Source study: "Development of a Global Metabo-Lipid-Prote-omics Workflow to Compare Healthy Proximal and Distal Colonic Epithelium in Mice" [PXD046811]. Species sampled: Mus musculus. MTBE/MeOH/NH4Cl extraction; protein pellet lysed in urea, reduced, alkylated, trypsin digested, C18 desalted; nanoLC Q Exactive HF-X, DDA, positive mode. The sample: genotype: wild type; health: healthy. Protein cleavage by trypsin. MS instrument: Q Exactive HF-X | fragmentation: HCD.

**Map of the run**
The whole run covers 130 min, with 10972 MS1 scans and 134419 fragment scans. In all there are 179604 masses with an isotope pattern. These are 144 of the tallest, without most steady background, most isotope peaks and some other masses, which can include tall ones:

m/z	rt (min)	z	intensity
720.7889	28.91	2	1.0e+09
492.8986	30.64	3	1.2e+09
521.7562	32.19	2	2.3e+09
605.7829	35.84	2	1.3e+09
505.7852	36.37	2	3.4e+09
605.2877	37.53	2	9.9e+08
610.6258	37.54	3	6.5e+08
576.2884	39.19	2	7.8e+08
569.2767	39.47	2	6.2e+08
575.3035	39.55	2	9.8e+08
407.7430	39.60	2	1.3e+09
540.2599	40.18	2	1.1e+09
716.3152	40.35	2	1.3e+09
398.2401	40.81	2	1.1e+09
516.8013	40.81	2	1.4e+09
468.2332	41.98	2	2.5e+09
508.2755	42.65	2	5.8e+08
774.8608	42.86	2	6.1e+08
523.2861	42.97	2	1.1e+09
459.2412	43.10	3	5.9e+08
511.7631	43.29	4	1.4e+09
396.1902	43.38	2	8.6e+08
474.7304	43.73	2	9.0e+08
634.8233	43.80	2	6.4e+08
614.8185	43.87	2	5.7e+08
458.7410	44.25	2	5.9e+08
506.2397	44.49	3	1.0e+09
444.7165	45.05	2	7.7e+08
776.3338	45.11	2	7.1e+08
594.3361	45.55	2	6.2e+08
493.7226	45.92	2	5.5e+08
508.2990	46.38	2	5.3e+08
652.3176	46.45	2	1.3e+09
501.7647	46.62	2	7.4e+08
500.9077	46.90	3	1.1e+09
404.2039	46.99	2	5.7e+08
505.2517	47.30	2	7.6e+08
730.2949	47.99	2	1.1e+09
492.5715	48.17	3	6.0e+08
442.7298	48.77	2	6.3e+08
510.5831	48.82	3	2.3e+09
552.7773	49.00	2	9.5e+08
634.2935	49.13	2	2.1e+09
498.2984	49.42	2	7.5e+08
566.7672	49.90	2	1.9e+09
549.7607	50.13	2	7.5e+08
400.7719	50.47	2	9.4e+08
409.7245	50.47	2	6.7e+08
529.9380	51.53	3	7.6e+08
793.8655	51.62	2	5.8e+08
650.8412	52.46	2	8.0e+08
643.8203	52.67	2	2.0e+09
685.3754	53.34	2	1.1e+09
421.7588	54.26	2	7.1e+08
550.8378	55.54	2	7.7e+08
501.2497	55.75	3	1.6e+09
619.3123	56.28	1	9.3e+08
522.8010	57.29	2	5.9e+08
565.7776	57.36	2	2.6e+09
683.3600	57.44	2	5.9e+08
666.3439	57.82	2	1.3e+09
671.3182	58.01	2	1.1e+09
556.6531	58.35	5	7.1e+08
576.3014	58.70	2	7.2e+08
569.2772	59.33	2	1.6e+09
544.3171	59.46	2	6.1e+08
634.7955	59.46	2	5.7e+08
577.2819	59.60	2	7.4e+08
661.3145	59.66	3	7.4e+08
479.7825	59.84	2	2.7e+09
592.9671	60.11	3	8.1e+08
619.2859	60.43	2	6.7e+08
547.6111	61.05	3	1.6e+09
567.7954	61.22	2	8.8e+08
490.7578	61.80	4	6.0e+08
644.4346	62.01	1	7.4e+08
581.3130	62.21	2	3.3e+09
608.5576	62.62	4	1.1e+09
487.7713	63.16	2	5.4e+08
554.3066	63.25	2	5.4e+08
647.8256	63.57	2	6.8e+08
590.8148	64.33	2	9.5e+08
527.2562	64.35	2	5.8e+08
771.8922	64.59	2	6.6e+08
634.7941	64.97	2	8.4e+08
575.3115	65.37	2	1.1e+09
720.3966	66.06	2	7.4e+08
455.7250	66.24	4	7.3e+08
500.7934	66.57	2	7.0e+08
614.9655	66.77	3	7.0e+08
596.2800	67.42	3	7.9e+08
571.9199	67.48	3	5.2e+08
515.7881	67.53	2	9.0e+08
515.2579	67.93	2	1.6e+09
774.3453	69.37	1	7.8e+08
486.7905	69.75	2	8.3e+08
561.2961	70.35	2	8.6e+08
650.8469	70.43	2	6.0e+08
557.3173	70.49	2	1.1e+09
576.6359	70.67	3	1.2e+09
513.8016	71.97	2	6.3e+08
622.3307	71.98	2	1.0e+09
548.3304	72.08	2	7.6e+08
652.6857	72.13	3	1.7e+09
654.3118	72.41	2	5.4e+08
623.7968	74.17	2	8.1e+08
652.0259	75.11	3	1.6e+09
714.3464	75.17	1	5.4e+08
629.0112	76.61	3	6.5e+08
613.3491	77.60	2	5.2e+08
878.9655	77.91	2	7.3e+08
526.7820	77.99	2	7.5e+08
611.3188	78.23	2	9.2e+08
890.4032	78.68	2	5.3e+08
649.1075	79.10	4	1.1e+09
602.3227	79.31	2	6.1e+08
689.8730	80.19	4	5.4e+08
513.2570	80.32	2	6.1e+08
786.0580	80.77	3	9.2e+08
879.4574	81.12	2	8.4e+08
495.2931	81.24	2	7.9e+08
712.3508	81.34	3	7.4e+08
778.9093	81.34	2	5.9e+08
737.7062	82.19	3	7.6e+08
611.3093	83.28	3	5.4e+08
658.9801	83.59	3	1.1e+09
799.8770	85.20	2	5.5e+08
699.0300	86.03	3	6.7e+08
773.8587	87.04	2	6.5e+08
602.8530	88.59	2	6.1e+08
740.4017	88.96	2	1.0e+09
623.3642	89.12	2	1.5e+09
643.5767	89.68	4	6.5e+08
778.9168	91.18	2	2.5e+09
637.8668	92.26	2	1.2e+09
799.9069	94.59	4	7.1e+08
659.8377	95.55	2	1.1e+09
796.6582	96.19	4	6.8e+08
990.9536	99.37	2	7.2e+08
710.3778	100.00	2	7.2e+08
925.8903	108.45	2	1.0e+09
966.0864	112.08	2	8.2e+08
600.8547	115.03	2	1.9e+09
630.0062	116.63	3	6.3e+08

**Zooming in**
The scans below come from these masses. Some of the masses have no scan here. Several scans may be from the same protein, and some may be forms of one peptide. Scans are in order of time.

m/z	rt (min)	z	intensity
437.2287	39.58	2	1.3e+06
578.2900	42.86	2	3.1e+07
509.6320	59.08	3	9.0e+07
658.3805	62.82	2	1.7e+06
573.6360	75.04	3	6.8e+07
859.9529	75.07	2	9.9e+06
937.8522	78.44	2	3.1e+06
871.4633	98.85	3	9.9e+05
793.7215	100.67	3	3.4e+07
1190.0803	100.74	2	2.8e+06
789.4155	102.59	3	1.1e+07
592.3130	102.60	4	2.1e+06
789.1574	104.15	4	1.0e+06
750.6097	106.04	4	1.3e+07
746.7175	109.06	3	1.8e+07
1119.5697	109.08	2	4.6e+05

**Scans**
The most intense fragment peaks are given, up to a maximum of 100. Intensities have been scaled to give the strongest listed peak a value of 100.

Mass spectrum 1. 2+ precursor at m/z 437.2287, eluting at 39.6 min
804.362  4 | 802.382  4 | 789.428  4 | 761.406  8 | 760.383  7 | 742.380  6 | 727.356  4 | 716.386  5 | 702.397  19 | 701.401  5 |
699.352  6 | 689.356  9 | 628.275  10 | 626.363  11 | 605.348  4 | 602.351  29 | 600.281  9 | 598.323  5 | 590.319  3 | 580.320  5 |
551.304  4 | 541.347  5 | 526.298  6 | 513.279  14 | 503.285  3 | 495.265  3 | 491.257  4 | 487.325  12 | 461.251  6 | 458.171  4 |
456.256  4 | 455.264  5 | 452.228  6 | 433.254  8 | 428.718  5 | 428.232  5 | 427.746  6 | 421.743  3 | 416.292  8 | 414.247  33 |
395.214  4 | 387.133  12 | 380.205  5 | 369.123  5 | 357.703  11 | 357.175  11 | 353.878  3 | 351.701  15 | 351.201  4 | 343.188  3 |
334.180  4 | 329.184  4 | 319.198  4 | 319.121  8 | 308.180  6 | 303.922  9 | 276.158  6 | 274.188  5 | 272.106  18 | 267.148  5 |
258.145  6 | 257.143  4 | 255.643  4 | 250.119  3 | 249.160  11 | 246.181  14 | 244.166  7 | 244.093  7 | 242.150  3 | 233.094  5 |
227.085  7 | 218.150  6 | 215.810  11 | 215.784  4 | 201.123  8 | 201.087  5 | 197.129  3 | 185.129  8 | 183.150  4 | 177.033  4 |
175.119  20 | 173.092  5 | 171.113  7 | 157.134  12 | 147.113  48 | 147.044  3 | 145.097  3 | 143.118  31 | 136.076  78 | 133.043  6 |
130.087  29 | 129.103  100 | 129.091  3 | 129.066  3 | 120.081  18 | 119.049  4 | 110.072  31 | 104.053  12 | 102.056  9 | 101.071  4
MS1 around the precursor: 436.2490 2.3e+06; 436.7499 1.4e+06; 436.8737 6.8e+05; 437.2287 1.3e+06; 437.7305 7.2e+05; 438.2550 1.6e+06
Proposed peptide: C[Pyro-carbamidomethyl]KDAGLVK (confidence 0.60)
Marked peaks: 147.11 is y(1); 246.18 is y(2); 487.33 is y(5); 244.17 is y(5)^2+; 602.35 is y(6); 272.11 is b(2); 387.13 is b(3); 458.17 is b(4); 628.28 is b(6); 129.10 is y(1)-H2O; 130.09 is y(1)-NH3; 369.12 is b(3)-H2O; 600.28 is a(6); 428.72 is parent-NH3^2+; 242.15 is AGL internal; 244.09 is DAG internal; 357.18 is DAGL internal

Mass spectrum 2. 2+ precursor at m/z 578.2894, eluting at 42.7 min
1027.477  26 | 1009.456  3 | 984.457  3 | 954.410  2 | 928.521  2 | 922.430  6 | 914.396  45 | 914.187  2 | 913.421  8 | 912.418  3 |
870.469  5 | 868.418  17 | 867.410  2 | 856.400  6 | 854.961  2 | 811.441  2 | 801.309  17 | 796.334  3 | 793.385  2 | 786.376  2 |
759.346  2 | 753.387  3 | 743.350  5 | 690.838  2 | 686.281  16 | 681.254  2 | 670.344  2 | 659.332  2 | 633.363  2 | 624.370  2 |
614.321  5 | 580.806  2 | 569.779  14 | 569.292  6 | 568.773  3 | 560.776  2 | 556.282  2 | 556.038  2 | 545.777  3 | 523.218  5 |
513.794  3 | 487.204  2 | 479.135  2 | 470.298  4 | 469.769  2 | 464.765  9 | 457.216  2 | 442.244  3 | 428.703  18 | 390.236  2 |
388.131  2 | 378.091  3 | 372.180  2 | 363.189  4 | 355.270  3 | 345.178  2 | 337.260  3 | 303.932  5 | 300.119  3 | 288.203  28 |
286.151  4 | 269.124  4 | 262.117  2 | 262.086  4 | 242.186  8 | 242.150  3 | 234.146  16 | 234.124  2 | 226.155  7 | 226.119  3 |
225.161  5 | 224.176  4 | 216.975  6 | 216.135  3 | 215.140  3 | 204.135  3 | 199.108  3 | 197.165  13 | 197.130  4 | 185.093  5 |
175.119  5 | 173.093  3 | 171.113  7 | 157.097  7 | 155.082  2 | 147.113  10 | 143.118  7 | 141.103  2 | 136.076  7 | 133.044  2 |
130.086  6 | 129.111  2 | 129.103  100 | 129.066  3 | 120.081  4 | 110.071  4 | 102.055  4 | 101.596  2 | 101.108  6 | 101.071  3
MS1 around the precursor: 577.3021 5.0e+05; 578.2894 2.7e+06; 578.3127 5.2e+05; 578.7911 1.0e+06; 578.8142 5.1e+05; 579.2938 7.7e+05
Proposed peptide: KLLDYC[Carbamidomethyl]ESK (confidence 0.99)
Marked peaks: 147.11 is y(1); 234.15 is y(2); 363.19 is y(3); 523.22 is y(4); 262.12 is y(4)^2+; 686.28 is y(5); 801.31 is y(6); 914.40 is y(7); 1027.48 is y(8); 242.19 is b(2); 355.27 is b(3); 470.30 is b(4); 633.36 is b(5); 793.39 is b(6); 922.43 is b(7); 1009.46 is b(8); 129.10 is y(1)-H2O; 130.09 is y(1)-NH3; 216.14 is y(2)-H2O; 345.18 is y(3)-H2O; 224.18 is b(2)-H2O; 225.16 is b(2)-NH3; 337.26 is b(3)-H2O; 101.11 is a(1); 569.29 is parent-H2O^2+; 569.78 is parent-NH3^2+; 102.06 is imm E; 133.04 is imm C(cam); 136.08 is imm Y

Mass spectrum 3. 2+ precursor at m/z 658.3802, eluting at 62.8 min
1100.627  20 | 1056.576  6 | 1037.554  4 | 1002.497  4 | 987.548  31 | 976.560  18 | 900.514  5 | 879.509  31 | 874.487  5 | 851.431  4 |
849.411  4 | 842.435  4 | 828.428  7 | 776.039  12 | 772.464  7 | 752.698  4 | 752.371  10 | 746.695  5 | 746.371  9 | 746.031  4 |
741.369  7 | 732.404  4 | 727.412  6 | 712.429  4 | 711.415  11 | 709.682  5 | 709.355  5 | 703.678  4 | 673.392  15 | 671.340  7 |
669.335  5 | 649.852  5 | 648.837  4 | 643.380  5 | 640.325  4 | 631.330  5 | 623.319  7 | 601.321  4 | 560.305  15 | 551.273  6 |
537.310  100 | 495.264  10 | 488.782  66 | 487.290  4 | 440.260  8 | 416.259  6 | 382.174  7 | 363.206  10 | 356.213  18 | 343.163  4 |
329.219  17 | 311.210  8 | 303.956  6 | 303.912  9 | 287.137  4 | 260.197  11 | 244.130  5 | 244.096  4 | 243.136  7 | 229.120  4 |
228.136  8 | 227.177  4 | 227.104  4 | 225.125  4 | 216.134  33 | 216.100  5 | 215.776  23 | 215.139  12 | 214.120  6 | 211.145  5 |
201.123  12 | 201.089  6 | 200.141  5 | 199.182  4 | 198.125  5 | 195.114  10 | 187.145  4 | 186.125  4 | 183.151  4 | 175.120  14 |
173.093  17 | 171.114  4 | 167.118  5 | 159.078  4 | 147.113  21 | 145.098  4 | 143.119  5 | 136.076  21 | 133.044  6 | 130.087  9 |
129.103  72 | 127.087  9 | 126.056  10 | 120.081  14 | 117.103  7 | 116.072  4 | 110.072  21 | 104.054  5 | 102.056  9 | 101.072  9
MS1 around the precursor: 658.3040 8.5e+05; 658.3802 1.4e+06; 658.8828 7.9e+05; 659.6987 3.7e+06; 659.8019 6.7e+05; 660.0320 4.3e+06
Proposed peptide: SKISQVLGNEIK (confidence 0.90)
Marked peaks: 147.11 is y(1); 260.20 is y(2); 560.31 is y(5); 673.39 is y(6); 772.46 is y(7); 900.51 is y(8); 987.55 is y(9); 1100.63 is y(10); 216.13 is b(2); 329.22 is b(3); 416.26 is b(4); 643.38 is b(6); 1056.58 is b(10); 129.10 is y(1)-H2O; 130.09 is y(1)-NH3; 198.13 is b(2)-H2O; 311.21 is b(3)-H2O; 101.07 is imm Q; 102.06 is imm E

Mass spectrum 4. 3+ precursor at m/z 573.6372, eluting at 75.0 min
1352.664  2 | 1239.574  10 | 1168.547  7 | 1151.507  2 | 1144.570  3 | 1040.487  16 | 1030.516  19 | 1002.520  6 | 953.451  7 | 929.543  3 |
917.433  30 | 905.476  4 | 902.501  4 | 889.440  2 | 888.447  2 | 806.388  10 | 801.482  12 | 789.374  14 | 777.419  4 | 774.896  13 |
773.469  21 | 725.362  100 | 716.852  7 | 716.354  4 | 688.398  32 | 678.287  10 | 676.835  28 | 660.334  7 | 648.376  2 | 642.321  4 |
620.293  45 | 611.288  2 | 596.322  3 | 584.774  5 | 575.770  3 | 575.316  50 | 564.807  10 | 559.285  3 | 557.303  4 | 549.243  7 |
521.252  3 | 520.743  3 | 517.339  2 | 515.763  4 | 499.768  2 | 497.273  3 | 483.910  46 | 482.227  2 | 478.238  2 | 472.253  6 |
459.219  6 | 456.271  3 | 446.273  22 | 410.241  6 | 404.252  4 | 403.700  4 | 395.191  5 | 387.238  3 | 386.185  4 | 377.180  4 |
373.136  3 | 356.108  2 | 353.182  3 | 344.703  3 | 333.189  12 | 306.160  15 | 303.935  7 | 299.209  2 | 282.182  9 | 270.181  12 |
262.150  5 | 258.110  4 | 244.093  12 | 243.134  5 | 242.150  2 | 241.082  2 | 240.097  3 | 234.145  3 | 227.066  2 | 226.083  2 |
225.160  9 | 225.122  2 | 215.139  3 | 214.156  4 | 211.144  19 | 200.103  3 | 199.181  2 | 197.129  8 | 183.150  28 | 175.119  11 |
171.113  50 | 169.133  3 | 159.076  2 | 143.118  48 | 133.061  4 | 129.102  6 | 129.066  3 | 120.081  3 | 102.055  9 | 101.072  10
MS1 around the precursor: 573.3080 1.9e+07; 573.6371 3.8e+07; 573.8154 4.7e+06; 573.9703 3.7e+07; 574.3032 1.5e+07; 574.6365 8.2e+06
Proposed peptide: GIVPLAQSFKENEMR (confidence 0.99)
Marked peaks: 175.12 is y(1); 306.16 is y(2); 549.24 is y(4); 678.29 is y(5); 806.39 is y(6); 403.70 is y(6)^2+; 953.45 is y(7); 1040.49 is y(8); 520.74 is y(8)^2+; 1168.55 is y(9); 584.77 is y(9)^2+; 1239.57 is y(10); 620.29 is y(10)^2+; 1352.66 is y(11); 676.84 is y(11)^2+; 725.36 is y(12)^2+; 483.91 is y(12)^3+; 774.90 is y(13)^2+; 171.11 is b(2); 270.18 is b(3); 1151.51 is y(9)-NH3; 575.77 is y(9)-H2O^2+; 611.29 is y(10)-H2O^2+; 716.35 is y(12)-H2O^2+; 716.85 is y(12)-NH3^2+; 143.12 is a(2); 169.13 is VP-CO internal; 183.15 is PL-CO internal; 197.13 is VP internal; 200.10 is AQ internal; 211.14 is PL internal; 226.08 is EN-H2O internal; 244.09 is EN internal; 282.18 is PLA internal; 373.14 is ENE internal; 410.24 is PLAQ internal; 497.27 is PLAQS internal; 101.07 is imm Q; 102.06 is imm E; 120.08 is imm F
Looks chimeric with: SRVESTEQLIEIASR (3+, m/z 573.31): 262.15 is y(2); 333.19 is y(3); 446.27 is y(4); 472.25 is b(4); 559.29 is b(5); 575.32 is y(5); 660.33 is b(6); 688.40 is y(6); 789.37 is b(7); 801.48 is y(7); 917.43 is b(8); 929.54 is y(8); 1030.52 is b(9)

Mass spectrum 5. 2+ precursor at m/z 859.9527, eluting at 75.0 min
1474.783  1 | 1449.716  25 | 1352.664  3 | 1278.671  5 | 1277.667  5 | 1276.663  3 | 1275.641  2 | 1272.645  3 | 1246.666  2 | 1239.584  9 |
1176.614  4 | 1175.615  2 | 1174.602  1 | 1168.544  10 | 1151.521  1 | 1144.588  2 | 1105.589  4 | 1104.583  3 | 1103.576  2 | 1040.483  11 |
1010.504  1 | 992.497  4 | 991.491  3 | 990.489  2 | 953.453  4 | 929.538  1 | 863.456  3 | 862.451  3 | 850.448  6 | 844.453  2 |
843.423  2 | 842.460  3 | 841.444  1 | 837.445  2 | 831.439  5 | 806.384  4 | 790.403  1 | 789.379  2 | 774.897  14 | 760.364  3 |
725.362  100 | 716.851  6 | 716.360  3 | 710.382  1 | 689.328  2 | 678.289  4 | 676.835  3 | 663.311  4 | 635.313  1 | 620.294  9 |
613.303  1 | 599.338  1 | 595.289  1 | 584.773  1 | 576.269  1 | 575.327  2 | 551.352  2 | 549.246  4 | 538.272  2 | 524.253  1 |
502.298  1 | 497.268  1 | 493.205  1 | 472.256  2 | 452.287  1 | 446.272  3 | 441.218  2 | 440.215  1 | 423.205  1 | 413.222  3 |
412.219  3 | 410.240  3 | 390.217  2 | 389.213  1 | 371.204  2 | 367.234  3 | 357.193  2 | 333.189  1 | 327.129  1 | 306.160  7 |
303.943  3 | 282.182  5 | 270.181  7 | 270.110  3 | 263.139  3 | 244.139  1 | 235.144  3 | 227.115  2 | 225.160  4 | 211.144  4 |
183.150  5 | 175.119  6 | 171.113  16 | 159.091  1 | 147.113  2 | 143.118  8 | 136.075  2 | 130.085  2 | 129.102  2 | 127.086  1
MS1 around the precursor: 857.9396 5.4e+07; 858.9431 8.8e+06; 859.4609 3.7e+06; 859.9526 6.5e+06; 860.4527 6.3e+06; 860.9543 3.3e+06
The same neutral mass as scan 4, at another charge and at about the same time. Shared peaks include scan 4's y(9), y(9)^2+, y(10), y(10)^2+, y(11), y(11)^2+, y(12)^2+ and y(13)^2+.
Proposed peptide: GIVPLAQSFKENEMR (confidence 0.99)
Marked peaks: 175.12 is y(1); 306.16 is y(2); 549.25 is y(4); 678.29 is y(5); 806.38 is y(6); 953.45 is y(7); 1040.48 is y(8); 1168.54 is y(9); 584.77 is y(9)^2+; 1239.58 is y(10); 620.29 is y(10)^2+; 1352.66 is y(11); 676.84 is y(11)^2+; 1449.72 is y(12); 725.36 is y(12)^2+; 774.90 is y(13)^2+; 831.44 is y(14)^2+; 171.11 is b(2); 270.18 is b(3); 367.23 is b(4); 551.35 is b(6); 1151.52 is y(9)-NH3; 716.36 is y(12)-H2O^2+; 716.85 is y(12)-NH3^2+; 143.12 is a(2); 183.15 is PL-CO internal; 211.14 is PL internal; 282.18 is PLA internal; 410.24 is PLAQ internal
Looks chimeric with: SRVESTEQLIEIASR (2+, m/z 859.46): 244.14 is b(2); 333.19 is y(3); 446.27 is y(4); 789.38 is b(7); 929.54 is y(8); 1246.67 is y(11); 1272.65 is b(11); 1474.78 is y(13)

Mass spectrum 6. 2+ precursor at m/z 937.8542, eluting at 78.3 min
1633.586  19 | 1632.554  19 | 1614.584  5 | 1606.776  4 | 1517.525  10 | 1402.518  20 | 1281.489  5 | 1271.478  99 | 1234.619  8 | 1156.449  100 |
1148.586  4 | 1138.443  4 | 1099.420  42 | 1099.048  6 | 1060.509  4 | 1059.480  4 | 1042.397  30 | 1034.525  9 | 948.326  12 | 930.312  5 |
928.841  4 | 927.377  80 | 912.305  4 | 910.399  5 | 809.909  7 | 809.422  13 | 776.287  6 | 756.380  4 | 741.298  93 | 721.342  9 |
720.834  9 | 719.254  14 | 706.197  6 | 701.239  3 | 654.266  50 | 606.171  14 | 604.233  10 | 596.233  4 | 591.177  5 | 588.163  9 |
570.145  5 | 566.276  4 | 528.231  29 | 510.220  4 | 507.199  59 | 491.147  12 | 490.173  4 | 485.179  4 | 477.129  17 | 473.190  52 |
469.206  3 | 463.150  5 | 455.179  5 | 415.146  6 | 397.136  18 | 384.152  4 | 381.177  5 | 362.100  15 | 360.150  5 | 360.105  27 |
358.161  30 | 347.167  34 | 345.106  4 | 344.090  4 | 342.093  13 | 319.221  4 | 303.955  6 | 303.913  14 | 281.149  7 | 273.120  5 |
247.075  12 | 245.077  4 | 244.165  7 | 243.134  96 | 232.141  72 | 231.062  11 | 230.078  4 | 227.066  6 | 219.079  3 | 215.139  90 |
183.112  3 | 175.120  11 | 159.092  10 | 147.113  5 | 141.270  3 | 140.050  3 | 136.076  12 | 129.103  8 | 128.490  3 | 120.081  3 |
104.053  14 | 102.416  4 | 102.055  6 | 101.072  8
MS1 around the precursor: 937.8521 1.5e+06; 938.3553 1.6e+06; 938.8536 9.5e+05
Proposed peptide: IEDDMDGGDWSFC[Carbamidomethyl]DGR (confidence 0.99)
Marked peaks: 175.12 is y(1); 232.14 is y(2); 347.17 is y(3); 507.20 is y(4); 654.27 is y(5); 741.30 is y(6); 927.38 is y(7); 1042.40 is y(8); 1099.42 is y(9); 1156.45 is y(10); 1271.48 is y(11); 1402.52 is y(12); 1632.55 is y(14); 243.13 is b(2); 358.16 is b(3); 473.19 is b(4); 604.23 is b(5); 719.25 is b(6); 776.29 is b(7); 948.33 is b(9); 490.17 is y(4)-NH3; 1138.44 is y(10)-H2O; 455.18 is b(4)-H2O; 701.24 is b(6)-H2O; 930.31 is b(9)-H2O; 215.14 is a(2); 928.84 is parent-H2O^2+; 219.08 is DM-CO internal; 227.07 is ED-H2O internal; 230.08 is DGG internal; 231.06 is DD internal; 245.08 is ED internal; 247.08 is DM internal; 342.09 is EDD-H2O internal; 345.11 is DGGD internal; 360.11 is EDD internal; 362.10 is DDM internal; 477.13 is DDMD internal; 491.15 is EDDM internal; 102.06 is imm E; 104.05 is imm M; 120.08 is imm F; 159.09 is imm W

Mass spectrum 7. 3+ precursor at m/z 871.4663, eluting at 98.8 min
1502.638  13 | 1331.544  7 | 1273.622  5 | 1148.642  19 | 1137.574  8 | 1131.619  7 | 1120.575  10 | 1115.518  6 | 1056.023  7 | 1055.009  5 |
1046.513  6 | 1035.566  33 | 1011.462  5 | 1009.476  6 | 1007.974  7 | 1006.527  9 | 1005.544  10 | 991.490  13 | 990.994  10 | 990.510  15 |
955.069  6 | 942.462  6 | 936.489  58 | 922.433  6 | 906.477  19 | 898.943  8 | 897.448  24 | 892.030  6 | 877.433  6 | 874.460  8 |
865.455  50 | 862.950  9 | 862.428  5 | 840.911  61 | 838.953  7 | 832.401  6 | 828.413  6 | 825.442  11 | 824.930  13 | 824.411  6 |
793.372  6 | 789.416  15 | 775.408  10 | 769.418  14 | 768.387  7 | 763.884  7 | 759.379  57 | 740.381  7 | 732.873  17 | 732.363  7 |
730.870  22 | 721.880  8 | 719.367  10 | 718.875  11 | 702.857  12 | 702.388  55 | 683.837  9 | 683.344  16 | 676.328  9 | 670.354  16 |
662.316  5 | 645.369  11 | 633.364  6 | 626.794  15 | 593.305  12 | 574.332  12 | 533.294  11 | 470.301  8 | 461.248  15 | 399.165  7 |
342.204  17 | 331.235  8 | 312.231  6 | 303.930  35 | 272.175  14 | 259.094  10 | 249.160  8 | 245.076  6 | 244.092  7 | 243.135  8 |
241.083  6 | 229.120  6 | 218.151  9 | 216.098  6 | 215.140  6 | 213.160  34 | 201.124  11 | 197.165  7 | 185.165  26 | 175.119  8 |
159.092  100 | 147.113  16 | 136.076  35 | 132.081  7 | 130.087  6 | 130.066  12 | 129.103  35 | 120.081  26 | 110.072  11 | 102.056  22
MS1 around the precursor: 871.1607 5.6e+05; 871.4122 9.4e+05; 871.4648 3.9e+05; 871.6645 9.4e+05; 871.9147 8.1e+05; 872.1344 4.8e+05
Against scan 2, the neutral mass is about 1456.81 Da heavier. Recurring here: scan 2's b(4), b(5), b(7) and b(8). Shifted by that mass, divided by the ion's charge: that scan's y(4)^2+ to 990.51 (y(18)^2+ here).
Proposed peptide: KLLDYC[Carbamidomethyl]ESKDIVLVAYGALGTQR (confidence 0.99)
Marked peaks: 175.12 is y(1); 461.25 is y(4); 574.33 is y(5); 645.37 is y(6); 702.39 is y(7); 865.46 is y(8); 936.49 is y(9); 1035.57 is y(10); 1148.64 is y(11); 990.51 is y(18)^2+; 470.30 is b(4); 633.36 is b(5); 922.43 is b(7); 1009.48 is b(8); 1137.57 is b(9); 626.79 is b(10)^2+; 683.34 is b(11)^2+; 732.87 is b(12)^2+; 789.42 is b(13)^2+; 838.95 is b(14)^2+; 874.46 is b(15)^2+; 1131.62 is y(11)-NH3; 1120.58 is y(20)-H2O^2+; 312.23 is VLV internal; 102.06 is imm E; 136.08 is imm Y
Looks chimeric with: LVELSGGTGGDEEEEWLYGGPWDVHVHSDLAK (4+, m/z 871.16): 147.11 is y(1); 213.16 is b(2); 218.15 is y(2); 331.24 is y(3); 342.20 is b(3); 533.29 is y(5); 670.35 is y(6); 769.42 is y(7); 906.48 is y(8); 1005.54 is y(9); 1115.52 is b(12)

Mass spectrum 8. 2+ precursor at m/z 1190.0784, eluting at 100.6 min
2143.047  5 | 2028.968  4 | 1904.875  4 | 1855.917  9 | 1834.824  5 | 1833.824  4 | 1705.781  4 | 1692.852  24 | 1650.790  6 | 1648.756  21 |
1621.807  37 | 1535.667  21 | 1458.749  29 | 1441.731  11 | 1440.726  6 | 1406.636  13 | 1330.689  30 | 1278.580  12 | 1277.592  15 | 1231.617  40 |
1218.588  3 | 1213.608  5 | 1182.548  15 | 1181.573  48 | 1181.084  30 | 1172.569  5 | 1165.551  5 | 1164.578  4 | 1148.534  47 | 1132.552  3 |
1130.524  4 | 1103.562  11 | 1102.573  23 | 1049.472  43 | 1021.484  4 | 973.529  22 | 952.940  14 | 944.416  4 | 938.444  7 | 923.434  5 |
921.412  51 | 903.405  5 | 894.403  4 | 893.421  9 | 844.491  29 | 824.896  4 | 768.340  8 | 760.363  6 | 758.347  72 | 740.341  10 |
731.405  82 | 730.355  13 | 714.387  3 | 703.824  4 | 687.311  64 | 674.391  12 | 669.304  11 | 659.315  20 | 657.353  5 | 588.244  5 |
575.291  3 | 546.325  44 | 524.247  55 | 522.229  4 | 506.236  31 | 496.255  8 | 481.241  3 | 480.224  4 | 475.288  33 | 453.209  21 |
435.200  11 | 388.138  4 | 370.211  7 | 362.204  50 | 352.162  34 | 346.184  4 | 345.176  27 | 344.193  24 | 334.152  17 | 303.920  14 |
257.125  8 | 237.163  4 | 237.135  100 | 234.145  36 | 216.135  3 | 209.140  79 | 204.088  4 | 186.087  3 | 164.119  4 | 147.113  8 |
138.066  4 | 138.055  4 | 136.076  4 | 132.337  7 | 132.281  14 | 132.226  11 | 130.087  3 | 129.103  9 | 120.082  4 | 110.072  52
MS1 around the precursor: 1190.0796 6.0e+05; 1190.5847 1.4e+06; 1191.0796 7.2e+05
Proposed peptide: HVDTAYAYQVEEEIGQAIQSK (confidence 0.99)
Marked peaks: 147.11 is y(1); 234.15 is y(2); 362.20 is y(3); 475.29 is y(4); 546.33 is y(5); 674.39 is y(6); 731.41 is y(7); 844.49 is y(8); 973.53 is y(9); 1102.57 is y(10); 1231.62 is y(11); 1330.69 is y(12); 1458.75 is y(13); 1621.81 is y(14); 1692.85 is y(15); 1855.92 is y(16); 2143.05 is y(19); 237.14 is b(2); 352.16 is b(3); 453.21 is b(4); 524.25 is b(5); 687.31 is b(6); 758.35 is b(7); 921.41 is b(8); 1049.47 is b(9); 1148.53 is b(10); 1277.59 is b(11); 1406.64 is b(12); 703.82 is b(12)^2+; 1535.67 is b(13); 768.34 is b(13)^2+; 1648.76 is b(14); 1705.78 is b(15); 1833.82 is b(16); 1904.88 is b(17); 952.94 is b(17)^2+; 129.10 is y(1)-H2O; 130.09 is y(1)-NH3; 216.14 is y(2)-H2O; 344.19 is y(3)-H2O; 345.18 is y(3)-NH3; 657.35 is y(6)-NH3; 714.39 is y(7)-NH3; 1213.61 is y(11)-H2O; 1440.73 is y(13)-H2O; 1441.73 is y(13)-NH3; 334.15 is b(3)-H2O; 435.20 is b(4)-H2O; 506.24 is b(5)-H2O; 669.30 is b(6)-H2O; 740.34 is b(7)-H2O; 903.41 is b(8)-H2O; 1130.52 is b(10)-H2O; 944.42 is b(17)-NH3^2+; 209.14 is a(2); 496.26 is a(5); 659.32 is a(6); 730.36 is a(7); 893.42 is a(8); 1181.08 is parent-H2O^2+; 1181.57 is parent-NH3^2+; 186.09 is GQ internal; 257.13 is GQA internal; 370.21 is IGQA internal; 388.14 is EEE internal; 110.07 is imm H; 136.08 is imm Y; 1834.82 is b(16) 13C

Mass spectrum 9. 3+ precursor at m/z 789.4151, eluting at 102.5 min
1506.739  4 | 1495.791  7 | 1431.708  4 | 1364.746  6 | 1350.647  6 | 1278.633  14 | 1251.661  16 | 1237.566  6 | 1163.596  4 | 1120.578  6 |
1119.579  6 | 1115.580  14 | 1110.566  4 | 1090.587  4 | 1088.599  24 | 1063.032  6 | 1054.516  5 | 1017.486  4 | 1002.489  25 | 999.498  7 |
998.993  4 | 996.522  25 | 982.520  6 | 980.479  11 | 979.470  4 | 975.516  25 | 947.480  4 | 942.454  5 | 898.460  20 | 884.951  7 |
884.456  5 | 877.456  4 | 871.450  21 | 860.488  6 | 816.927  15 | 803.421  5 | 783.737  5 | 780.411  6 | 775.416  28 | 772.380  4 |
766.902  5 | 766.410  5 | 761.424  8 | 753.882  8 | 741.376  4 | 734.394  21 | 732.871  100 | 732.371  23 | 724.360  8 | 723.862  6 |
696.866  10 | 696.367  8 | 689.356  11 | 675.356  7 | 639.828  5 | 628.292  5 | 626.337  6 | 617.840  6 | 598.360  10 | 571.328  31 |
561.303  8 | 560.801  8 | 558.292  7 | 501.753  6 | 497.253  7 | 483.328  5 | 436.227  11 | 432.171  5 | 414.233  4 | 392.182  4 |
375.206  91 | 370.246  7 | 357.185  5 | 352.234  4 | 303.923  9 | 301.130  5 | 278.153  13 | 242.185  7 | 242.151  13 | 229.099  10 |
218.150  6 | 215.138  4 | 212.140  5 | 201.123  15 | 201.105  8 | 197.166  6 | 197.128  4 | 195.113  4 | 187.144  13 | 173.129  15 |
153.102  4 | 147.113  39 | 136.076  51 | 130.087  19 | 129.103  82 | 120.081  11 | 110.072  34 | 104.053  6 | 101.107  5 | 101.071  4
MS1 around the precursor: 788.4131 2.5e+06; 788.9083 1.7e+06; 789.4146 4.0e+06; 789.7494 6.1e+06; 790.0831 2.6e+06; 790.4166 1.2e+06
Proposed peptide: KLQLDYVDLYIMHYPVPMK (confidence 0.99)
Marked peaks: 147.11 is y(1); 278.15 is y(2); 375.21 is y(3); 571.33 is y(5); 734.39 is y(6); 871.45 is y(7); 436.23 is y(7)^2+; 1002.49 is y(8); 501.75 is y(8)^2+; 1115.58 is y(9); 558.29 is y(9)^2+; 1278.63 is y(10); 639.83 is y(10)^2+; 696.37 is y(11)^2+; 1506.74 is y(12); 753.88 is y(12)^2+; 803.42 is y(13)^2+; 884.95 is y(14)^2+; 942.45 is y(15)^2+; 998.99 is y(16)^2+; 1063.03 is y(17)^2+; 1119.58 is y(18)^2+; 242.19 is b(2); 370.25 is b(3); 483.33 is b(4); 598.36 is b(5); 761.42 is b(6); 860.49 is b(7); 975.52 is b(8); 1088.60 is b(9); 1251.66 is b(10); 626.34 is b(10)^2+; 1364.75 is b(11); 1495.79 is b(12); 816.93 is b(13)^2+; 898.46 is b(14)^2+; 996.52 is b(16)^2+; 1110.57 is b(18)^2+; 129.10 is y(1)-H2O; 130.09 is y(1)-NH3; 1054.52 is y(17)-NH3^2+; 352.23 is b(3)-H2O; 101.11 is a(1); 783.74 is parent-NH3^3+; 197.13 is PV internal; 201.11 is PM-CO internal; 229.10 is PM internal; 242.15 is LQ internal; 301.13 is HY internal; 392.18 is LDY internal; 432.17 is MHY internal; 497.25 is HYPV internal; 101.07 is imm Q; 104.05 is imm M; 110.07 is imm H; 136.08 is imm Y; 696.87 is y(11)^2+ 13C; 999.50 is y(16)^2+ 13C

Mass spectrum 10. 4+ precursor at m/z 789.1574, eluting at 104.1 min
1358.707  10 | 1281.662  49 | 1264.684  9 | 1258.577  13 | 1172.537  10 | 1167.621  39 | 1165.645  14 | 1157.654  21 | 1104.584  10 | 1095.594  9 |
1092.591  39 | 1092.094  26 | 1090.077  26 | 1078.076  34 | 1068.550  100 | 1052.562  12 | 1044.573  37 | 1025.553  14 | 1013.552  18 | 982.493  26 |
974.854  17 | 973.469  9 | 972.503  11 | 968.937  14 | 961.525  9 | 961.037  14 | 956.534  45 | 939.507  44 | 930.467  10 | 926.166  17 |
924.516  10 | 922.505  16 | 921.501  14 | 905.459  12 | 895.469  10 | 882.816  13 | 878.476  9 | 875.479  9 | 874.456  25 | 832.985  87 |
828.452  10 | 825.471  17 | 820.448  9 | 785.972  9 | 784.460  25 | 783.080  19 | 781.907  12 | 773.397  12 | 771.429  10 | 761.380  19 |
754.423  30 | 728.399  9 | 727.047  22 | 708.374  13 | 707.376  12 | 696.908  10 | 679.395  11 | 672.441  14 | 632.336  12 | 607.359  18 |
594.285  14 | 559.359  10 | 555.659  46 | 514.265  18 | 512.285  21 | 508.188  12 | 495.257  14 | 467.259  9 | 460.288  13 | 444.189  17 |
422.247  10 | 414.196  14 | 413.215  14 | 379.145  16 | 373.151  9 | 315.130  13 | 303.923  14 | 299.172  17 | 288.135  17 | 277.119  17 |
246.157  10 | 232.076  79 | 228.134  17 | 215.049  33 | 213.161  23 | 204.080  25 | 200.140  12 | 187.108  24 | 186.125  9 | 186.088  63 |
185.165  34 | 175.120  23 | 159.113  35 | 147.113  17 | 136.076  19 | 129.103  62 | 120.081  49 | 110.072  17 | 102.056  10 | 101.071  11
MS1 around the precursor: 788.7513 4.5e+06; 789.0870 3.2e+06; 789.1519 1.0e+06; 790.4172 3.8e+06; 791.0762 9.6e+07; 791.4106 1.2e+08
Proposed peptide: AC[Carbamidomethyl]FEYTAKPSGYNPPISILGILEAEKER (confidence 0.99)
Marked peaks: 175.12 is y(1); 632.34 is y(5); 761.38 is y(6); 1044.57 is y(9); 1157.65 is y(10); 679.40 is y(12)^2+; 784.46 is y(14)^2+; 832.99 is y(15)^2+; 555.66 is y(15)^3+; 1092.09 is y(20)^2+; 728.40 is y(20)^3+; 828.45 is y(23)^3+; 882.82 is y(24)^3+; 974.85 is y(26)^3+; 232.08 is b(2); 379.15 is b(3); 508.19 is b(4); 204.08 is a(2); 102.06 is imm E; 120.08 is imm F; 136.08 is imm Y; 1092.59 is y(20)^2+ 13C
Looks chimeric with: DAQVLQSFSETLLK (2+, m/z 789.92): 147.11 is y(1); 315.13 is b(3); 414.20 is b(4); 1052.56 is y(9); 1165.65 is y(10)

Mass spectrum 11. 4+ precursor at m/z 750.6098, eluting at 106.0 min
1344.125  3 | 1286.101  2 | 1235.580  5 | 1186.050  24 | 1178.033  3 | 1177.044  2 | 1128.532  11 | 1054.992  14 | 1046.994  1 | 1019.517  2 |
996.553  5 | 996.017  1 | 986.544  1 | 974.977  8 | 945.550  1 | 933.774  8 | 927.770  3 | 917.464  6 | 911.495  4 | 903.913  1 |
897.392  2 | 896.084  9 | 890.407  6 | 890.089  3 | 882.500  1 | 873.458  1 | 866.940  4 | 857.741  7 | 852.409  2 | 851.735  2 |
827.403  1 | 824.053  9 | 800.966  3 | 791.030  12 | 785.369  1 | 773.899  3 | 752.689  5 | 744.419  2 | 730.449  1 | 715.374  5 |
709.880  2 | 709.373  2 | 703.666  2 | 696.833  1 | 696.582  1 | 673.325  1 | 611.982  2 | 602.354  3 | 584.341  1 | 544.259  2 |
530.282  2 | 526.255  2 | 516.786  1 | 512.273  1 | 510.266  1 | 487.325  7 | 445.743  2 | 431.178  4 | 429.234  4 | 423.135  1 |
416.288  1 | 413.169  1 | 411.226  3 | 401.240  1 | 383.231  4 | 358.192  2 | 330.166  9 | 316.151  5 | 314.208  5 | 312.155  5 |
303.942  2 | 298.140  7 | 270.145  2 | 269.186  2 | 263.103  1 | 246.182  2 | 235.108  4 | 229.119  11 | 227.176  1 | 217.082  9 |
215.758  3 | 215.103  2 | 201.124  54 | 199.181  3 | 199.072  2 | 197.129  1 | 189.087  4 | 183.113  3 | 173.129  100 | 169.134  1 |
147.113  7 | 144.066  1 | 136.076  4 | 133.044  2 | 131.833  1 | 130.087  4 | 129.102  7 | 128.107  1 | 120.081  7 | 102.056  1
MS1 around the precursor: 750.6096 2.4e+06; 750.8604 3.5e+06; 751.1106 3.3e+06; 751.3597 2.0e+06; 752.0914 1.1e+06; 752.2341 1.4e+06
Proposed peptide: SLLDTVDFC[Carbamidomethyl]DTWERLEEC[Carbamidomethyl]KDAGLVK (confidence 0.99)
Marked peaks: 147.11 is y(1); 246.18 is y(2); 416.29 is y(4); 487.33 is y(5); 602.35 is y(6); 730.45 is y(7); 445.74 is y(8)^2+; 1019.52 is y(9); 510.27 is y(9)^2+; 709.37 is y(12)^2+; 773.90 is y(13)^2+; 866.94 is y(14)^2+; 917.46 is y(15)^2+; 611.98 is y(15)^3+; 974.98 is y(16)^2+; 1054.99 is y(17)^2+; 703.67 is y(17)^3+; 1128.53 is y(18)^2+; 752.69 is y(18)^3+; 1186.05 is y(19)^2+; 791.03 is y(19)^3+; 1235.58 is y(20)^2+; 824.05 is y(20)^3+; 1286.10 is y(21)^2+; 857.74 is y(21)^3+; 896.08 is y(22)^3+; 933.77 is y(23)^3+; 201.12 is b(2); 314.21 is b(3); 429.23 is b(4); 530.28 is b(5); 129.10 is y(1)-H2O; 130.09 is y(1)-NH3; 584.34 is y(6)-H2O; 873.46 is y(8)-NH3; 1177.04 is y(19)-H2O^2+; 183.11 is b(2)-H2O; 411.23 is b(4)-H2O; 512.27 is b(5)-H2O; 173.13 is a(2); 401.24 is a(4); 189.09 is DT-CO internal; 199.07 is DT-H2O internal; 199.18 is LL-CO internal; 215.10 is VD internal; 217.08 is DT internal; 227.18 is LL internal; 229.12 is LD internal; 235.11 is DF-CO internal; 263.10 is DF internal; 298.14 is DTV-H2O internal; 312.16 is LDT-H2O internal; 316.15 is DTV internal; 330.17 is LDT internal; 423.14 is DFC[Carbamidomethyl] internal; 431.18 is DTVD internal; 102.06 is imm E; 120.08 is imm F; 133.04 is imm C(cam); 709.88 is y(12)^2+ 13C

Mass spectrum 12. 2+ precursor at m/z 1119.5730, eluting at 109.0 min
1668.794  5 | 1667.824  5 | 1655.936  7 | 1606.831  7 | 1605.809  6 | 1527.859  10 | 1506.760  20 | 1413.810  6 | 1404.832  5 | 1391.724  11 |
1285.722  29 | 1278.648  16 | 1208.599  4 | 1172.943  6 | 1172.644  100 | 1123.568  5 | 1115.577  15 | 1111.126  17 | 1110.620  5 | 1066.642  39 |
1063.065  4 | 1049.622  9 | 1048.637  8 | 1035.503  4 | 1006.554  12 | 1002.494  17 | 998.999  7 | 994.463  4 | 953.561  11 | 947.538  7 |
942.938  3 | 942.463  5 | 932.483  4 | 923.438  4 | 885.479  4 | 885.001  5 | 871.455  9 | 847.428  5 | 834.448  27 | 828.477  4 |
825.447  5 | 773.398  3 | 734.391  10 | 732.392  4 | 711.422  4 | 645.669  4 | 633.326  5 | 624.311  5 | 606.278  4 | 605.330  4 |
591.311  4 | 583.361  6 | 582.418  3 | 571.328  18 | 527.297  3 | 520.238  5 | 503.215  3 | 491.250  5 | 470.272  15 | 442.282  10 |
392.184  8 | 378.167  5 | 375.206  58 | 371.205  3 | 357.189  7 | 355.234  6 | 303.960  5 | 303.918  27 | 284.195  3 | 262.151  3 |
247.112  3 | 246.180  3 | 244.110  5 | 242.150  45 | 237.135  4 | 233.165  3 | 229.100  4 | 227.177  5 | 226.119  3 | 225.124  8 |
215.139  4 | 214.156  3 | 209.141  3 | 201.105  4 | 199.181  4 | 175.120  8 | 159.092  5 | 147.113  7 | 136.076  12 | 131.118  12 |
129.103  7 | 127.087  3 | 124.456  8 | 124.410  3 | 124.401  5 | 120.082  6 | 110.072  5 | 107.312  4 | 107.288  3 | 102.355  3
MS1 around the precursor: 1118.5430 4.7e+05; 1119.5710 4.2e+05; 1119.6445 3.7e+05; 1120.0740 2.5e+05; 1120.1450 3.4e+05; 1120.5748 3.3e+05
Compared with scan 9, this peptide measures about 128.09 Da lighter. Recurring here: that scan's y(6), y(7), y(8), y(9), y(10), y(12), y(15)^2+ and y(16)^2+. Shifted by that mass: that scan's b(3) to 242.15 (b(2) here), b(4) to 355.23 (b(3) here), b(6) to 633.33 (b(5) here), b(7) to 732.39 (b(6) here), b(8) to 847.43 (b(7) here).
Proposed peptide: LQLDYVDLYIMHYPVPMK (confidence 0.99)
Marked peaks: 147.11 is y(1); 375.21 is y(3); 571.33 is y(5); 734.39 is y(6); 871.46 is y(7); 1002.49 is y(8); 1115.58 is y(9); 1278.65 is y(10); 1391.72 is y(11); 1506.76 is y(12); 1605.81 is y(13); 942.46 is y(15)^2+; 999.00 is y(16)^2+; 242.15 is b(2); 355.23 is b(3); 633.33 is b(5); 732.39 is b(6); 847.43 is b(7); 1123.57 is b(9); 1667.82 is b(13); 932.48 is b(15)^2+; 129.10 is y(1)-H2O; 225.12 is b(2)-NH3; 214.16 is a(2); 605.33 is a(5); 378.17 is DYV internal; 392.18 is LDY internal; 491.25 is LDYV internal; 520.24 is QLDY internal; 110.07 is imm H; 136.08 is imm Y
Looks chimeric with: LLGWIQNKLPQLPITNFSR (2+, m/z 1119.64): 175.12 is y(1); 227.18 is b(2); 262.15 is y(2); 583.36 is b(5); 624.31 is y(5); 711.42 is b(6); 834.45 is y(7); 947.54 is y(8); 953.56 is b(8); 1066.64 is b(9); 1172.64 is y(10); 1285.72 is y(11); 1404.83 is b(12); 1527.86 is y(13); 1655.94 is y(14)

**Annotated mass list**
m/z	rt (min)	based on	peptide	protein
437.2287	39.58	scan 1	C[Pyro-carbamidomethyl]KDAGLVK (uncertain)	Akr1c13 (or a close relative), if the peptide is right
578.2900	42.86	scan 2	KLLDYC[Carbamidomethyl]ESK	Akr1c13
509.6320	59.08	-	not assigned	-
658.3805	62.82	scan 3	SKISQVLGNEIK	Trp53i11
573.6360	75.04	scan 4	GIVPLAQSFKENEMR	Akr1c13
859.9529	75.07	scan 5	GIVPLAQSFKENEMR	Akr1c13
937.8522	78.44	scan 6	IEDDMDGGDWSFC[Carbamidomethyl]DGR	Itga6
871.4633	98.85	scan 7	KLLDYC[Carbamidomethyl]ESKDIVLVAYGALGTQR	Akr1c13
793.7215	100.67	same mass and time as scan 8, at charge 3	HVDTAYAYQVEEEIGQAIQSK	Akr1c13
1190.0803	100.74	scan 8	HVDTAYAYQVEEEIGQAIQSK	Akr1c13
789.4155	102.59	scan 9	KLQLDYVDLYIMHYPVPMK	Akr1c13
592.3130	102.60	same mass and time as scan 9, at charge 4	KLQLDYVDLYIMHYPVPMK	Akr1c13
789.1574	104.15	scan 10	AC[Carbamidomethyl]FEYTAKPSGYNPPISILGILEAEKER	Itga6
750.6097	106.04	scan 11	SLLDTVDFC[Carbamidomethyl]DTWERLEEC[Carbamidomethyl]KDAGLVK	Akr1c13
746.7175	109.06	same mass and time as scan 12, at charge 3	LQLDYVDLYIMHYPVPMK	Akr1c13
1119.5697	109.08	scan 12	LQLDYVDLYIMHYPVPMK	Akr1c13

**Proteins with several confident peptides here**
- Scans 2, 4, 5, 7, 8, 9, 11 and 12: 7 peptides of Aldo-keto reductase family 1 member C13 (Akr1c13, Q8VC28). These scans cover residues 48-68, 105-123, 137-161, 201-223 and 264-278 of its 323 residues. Scan 1 may belong here too.
- Scans 6 and 10: 2 peptides of Integrin alpha-6 (Itga6, Q61739). These scans cover residues 163-178 and 501-528 of its 1091 residues.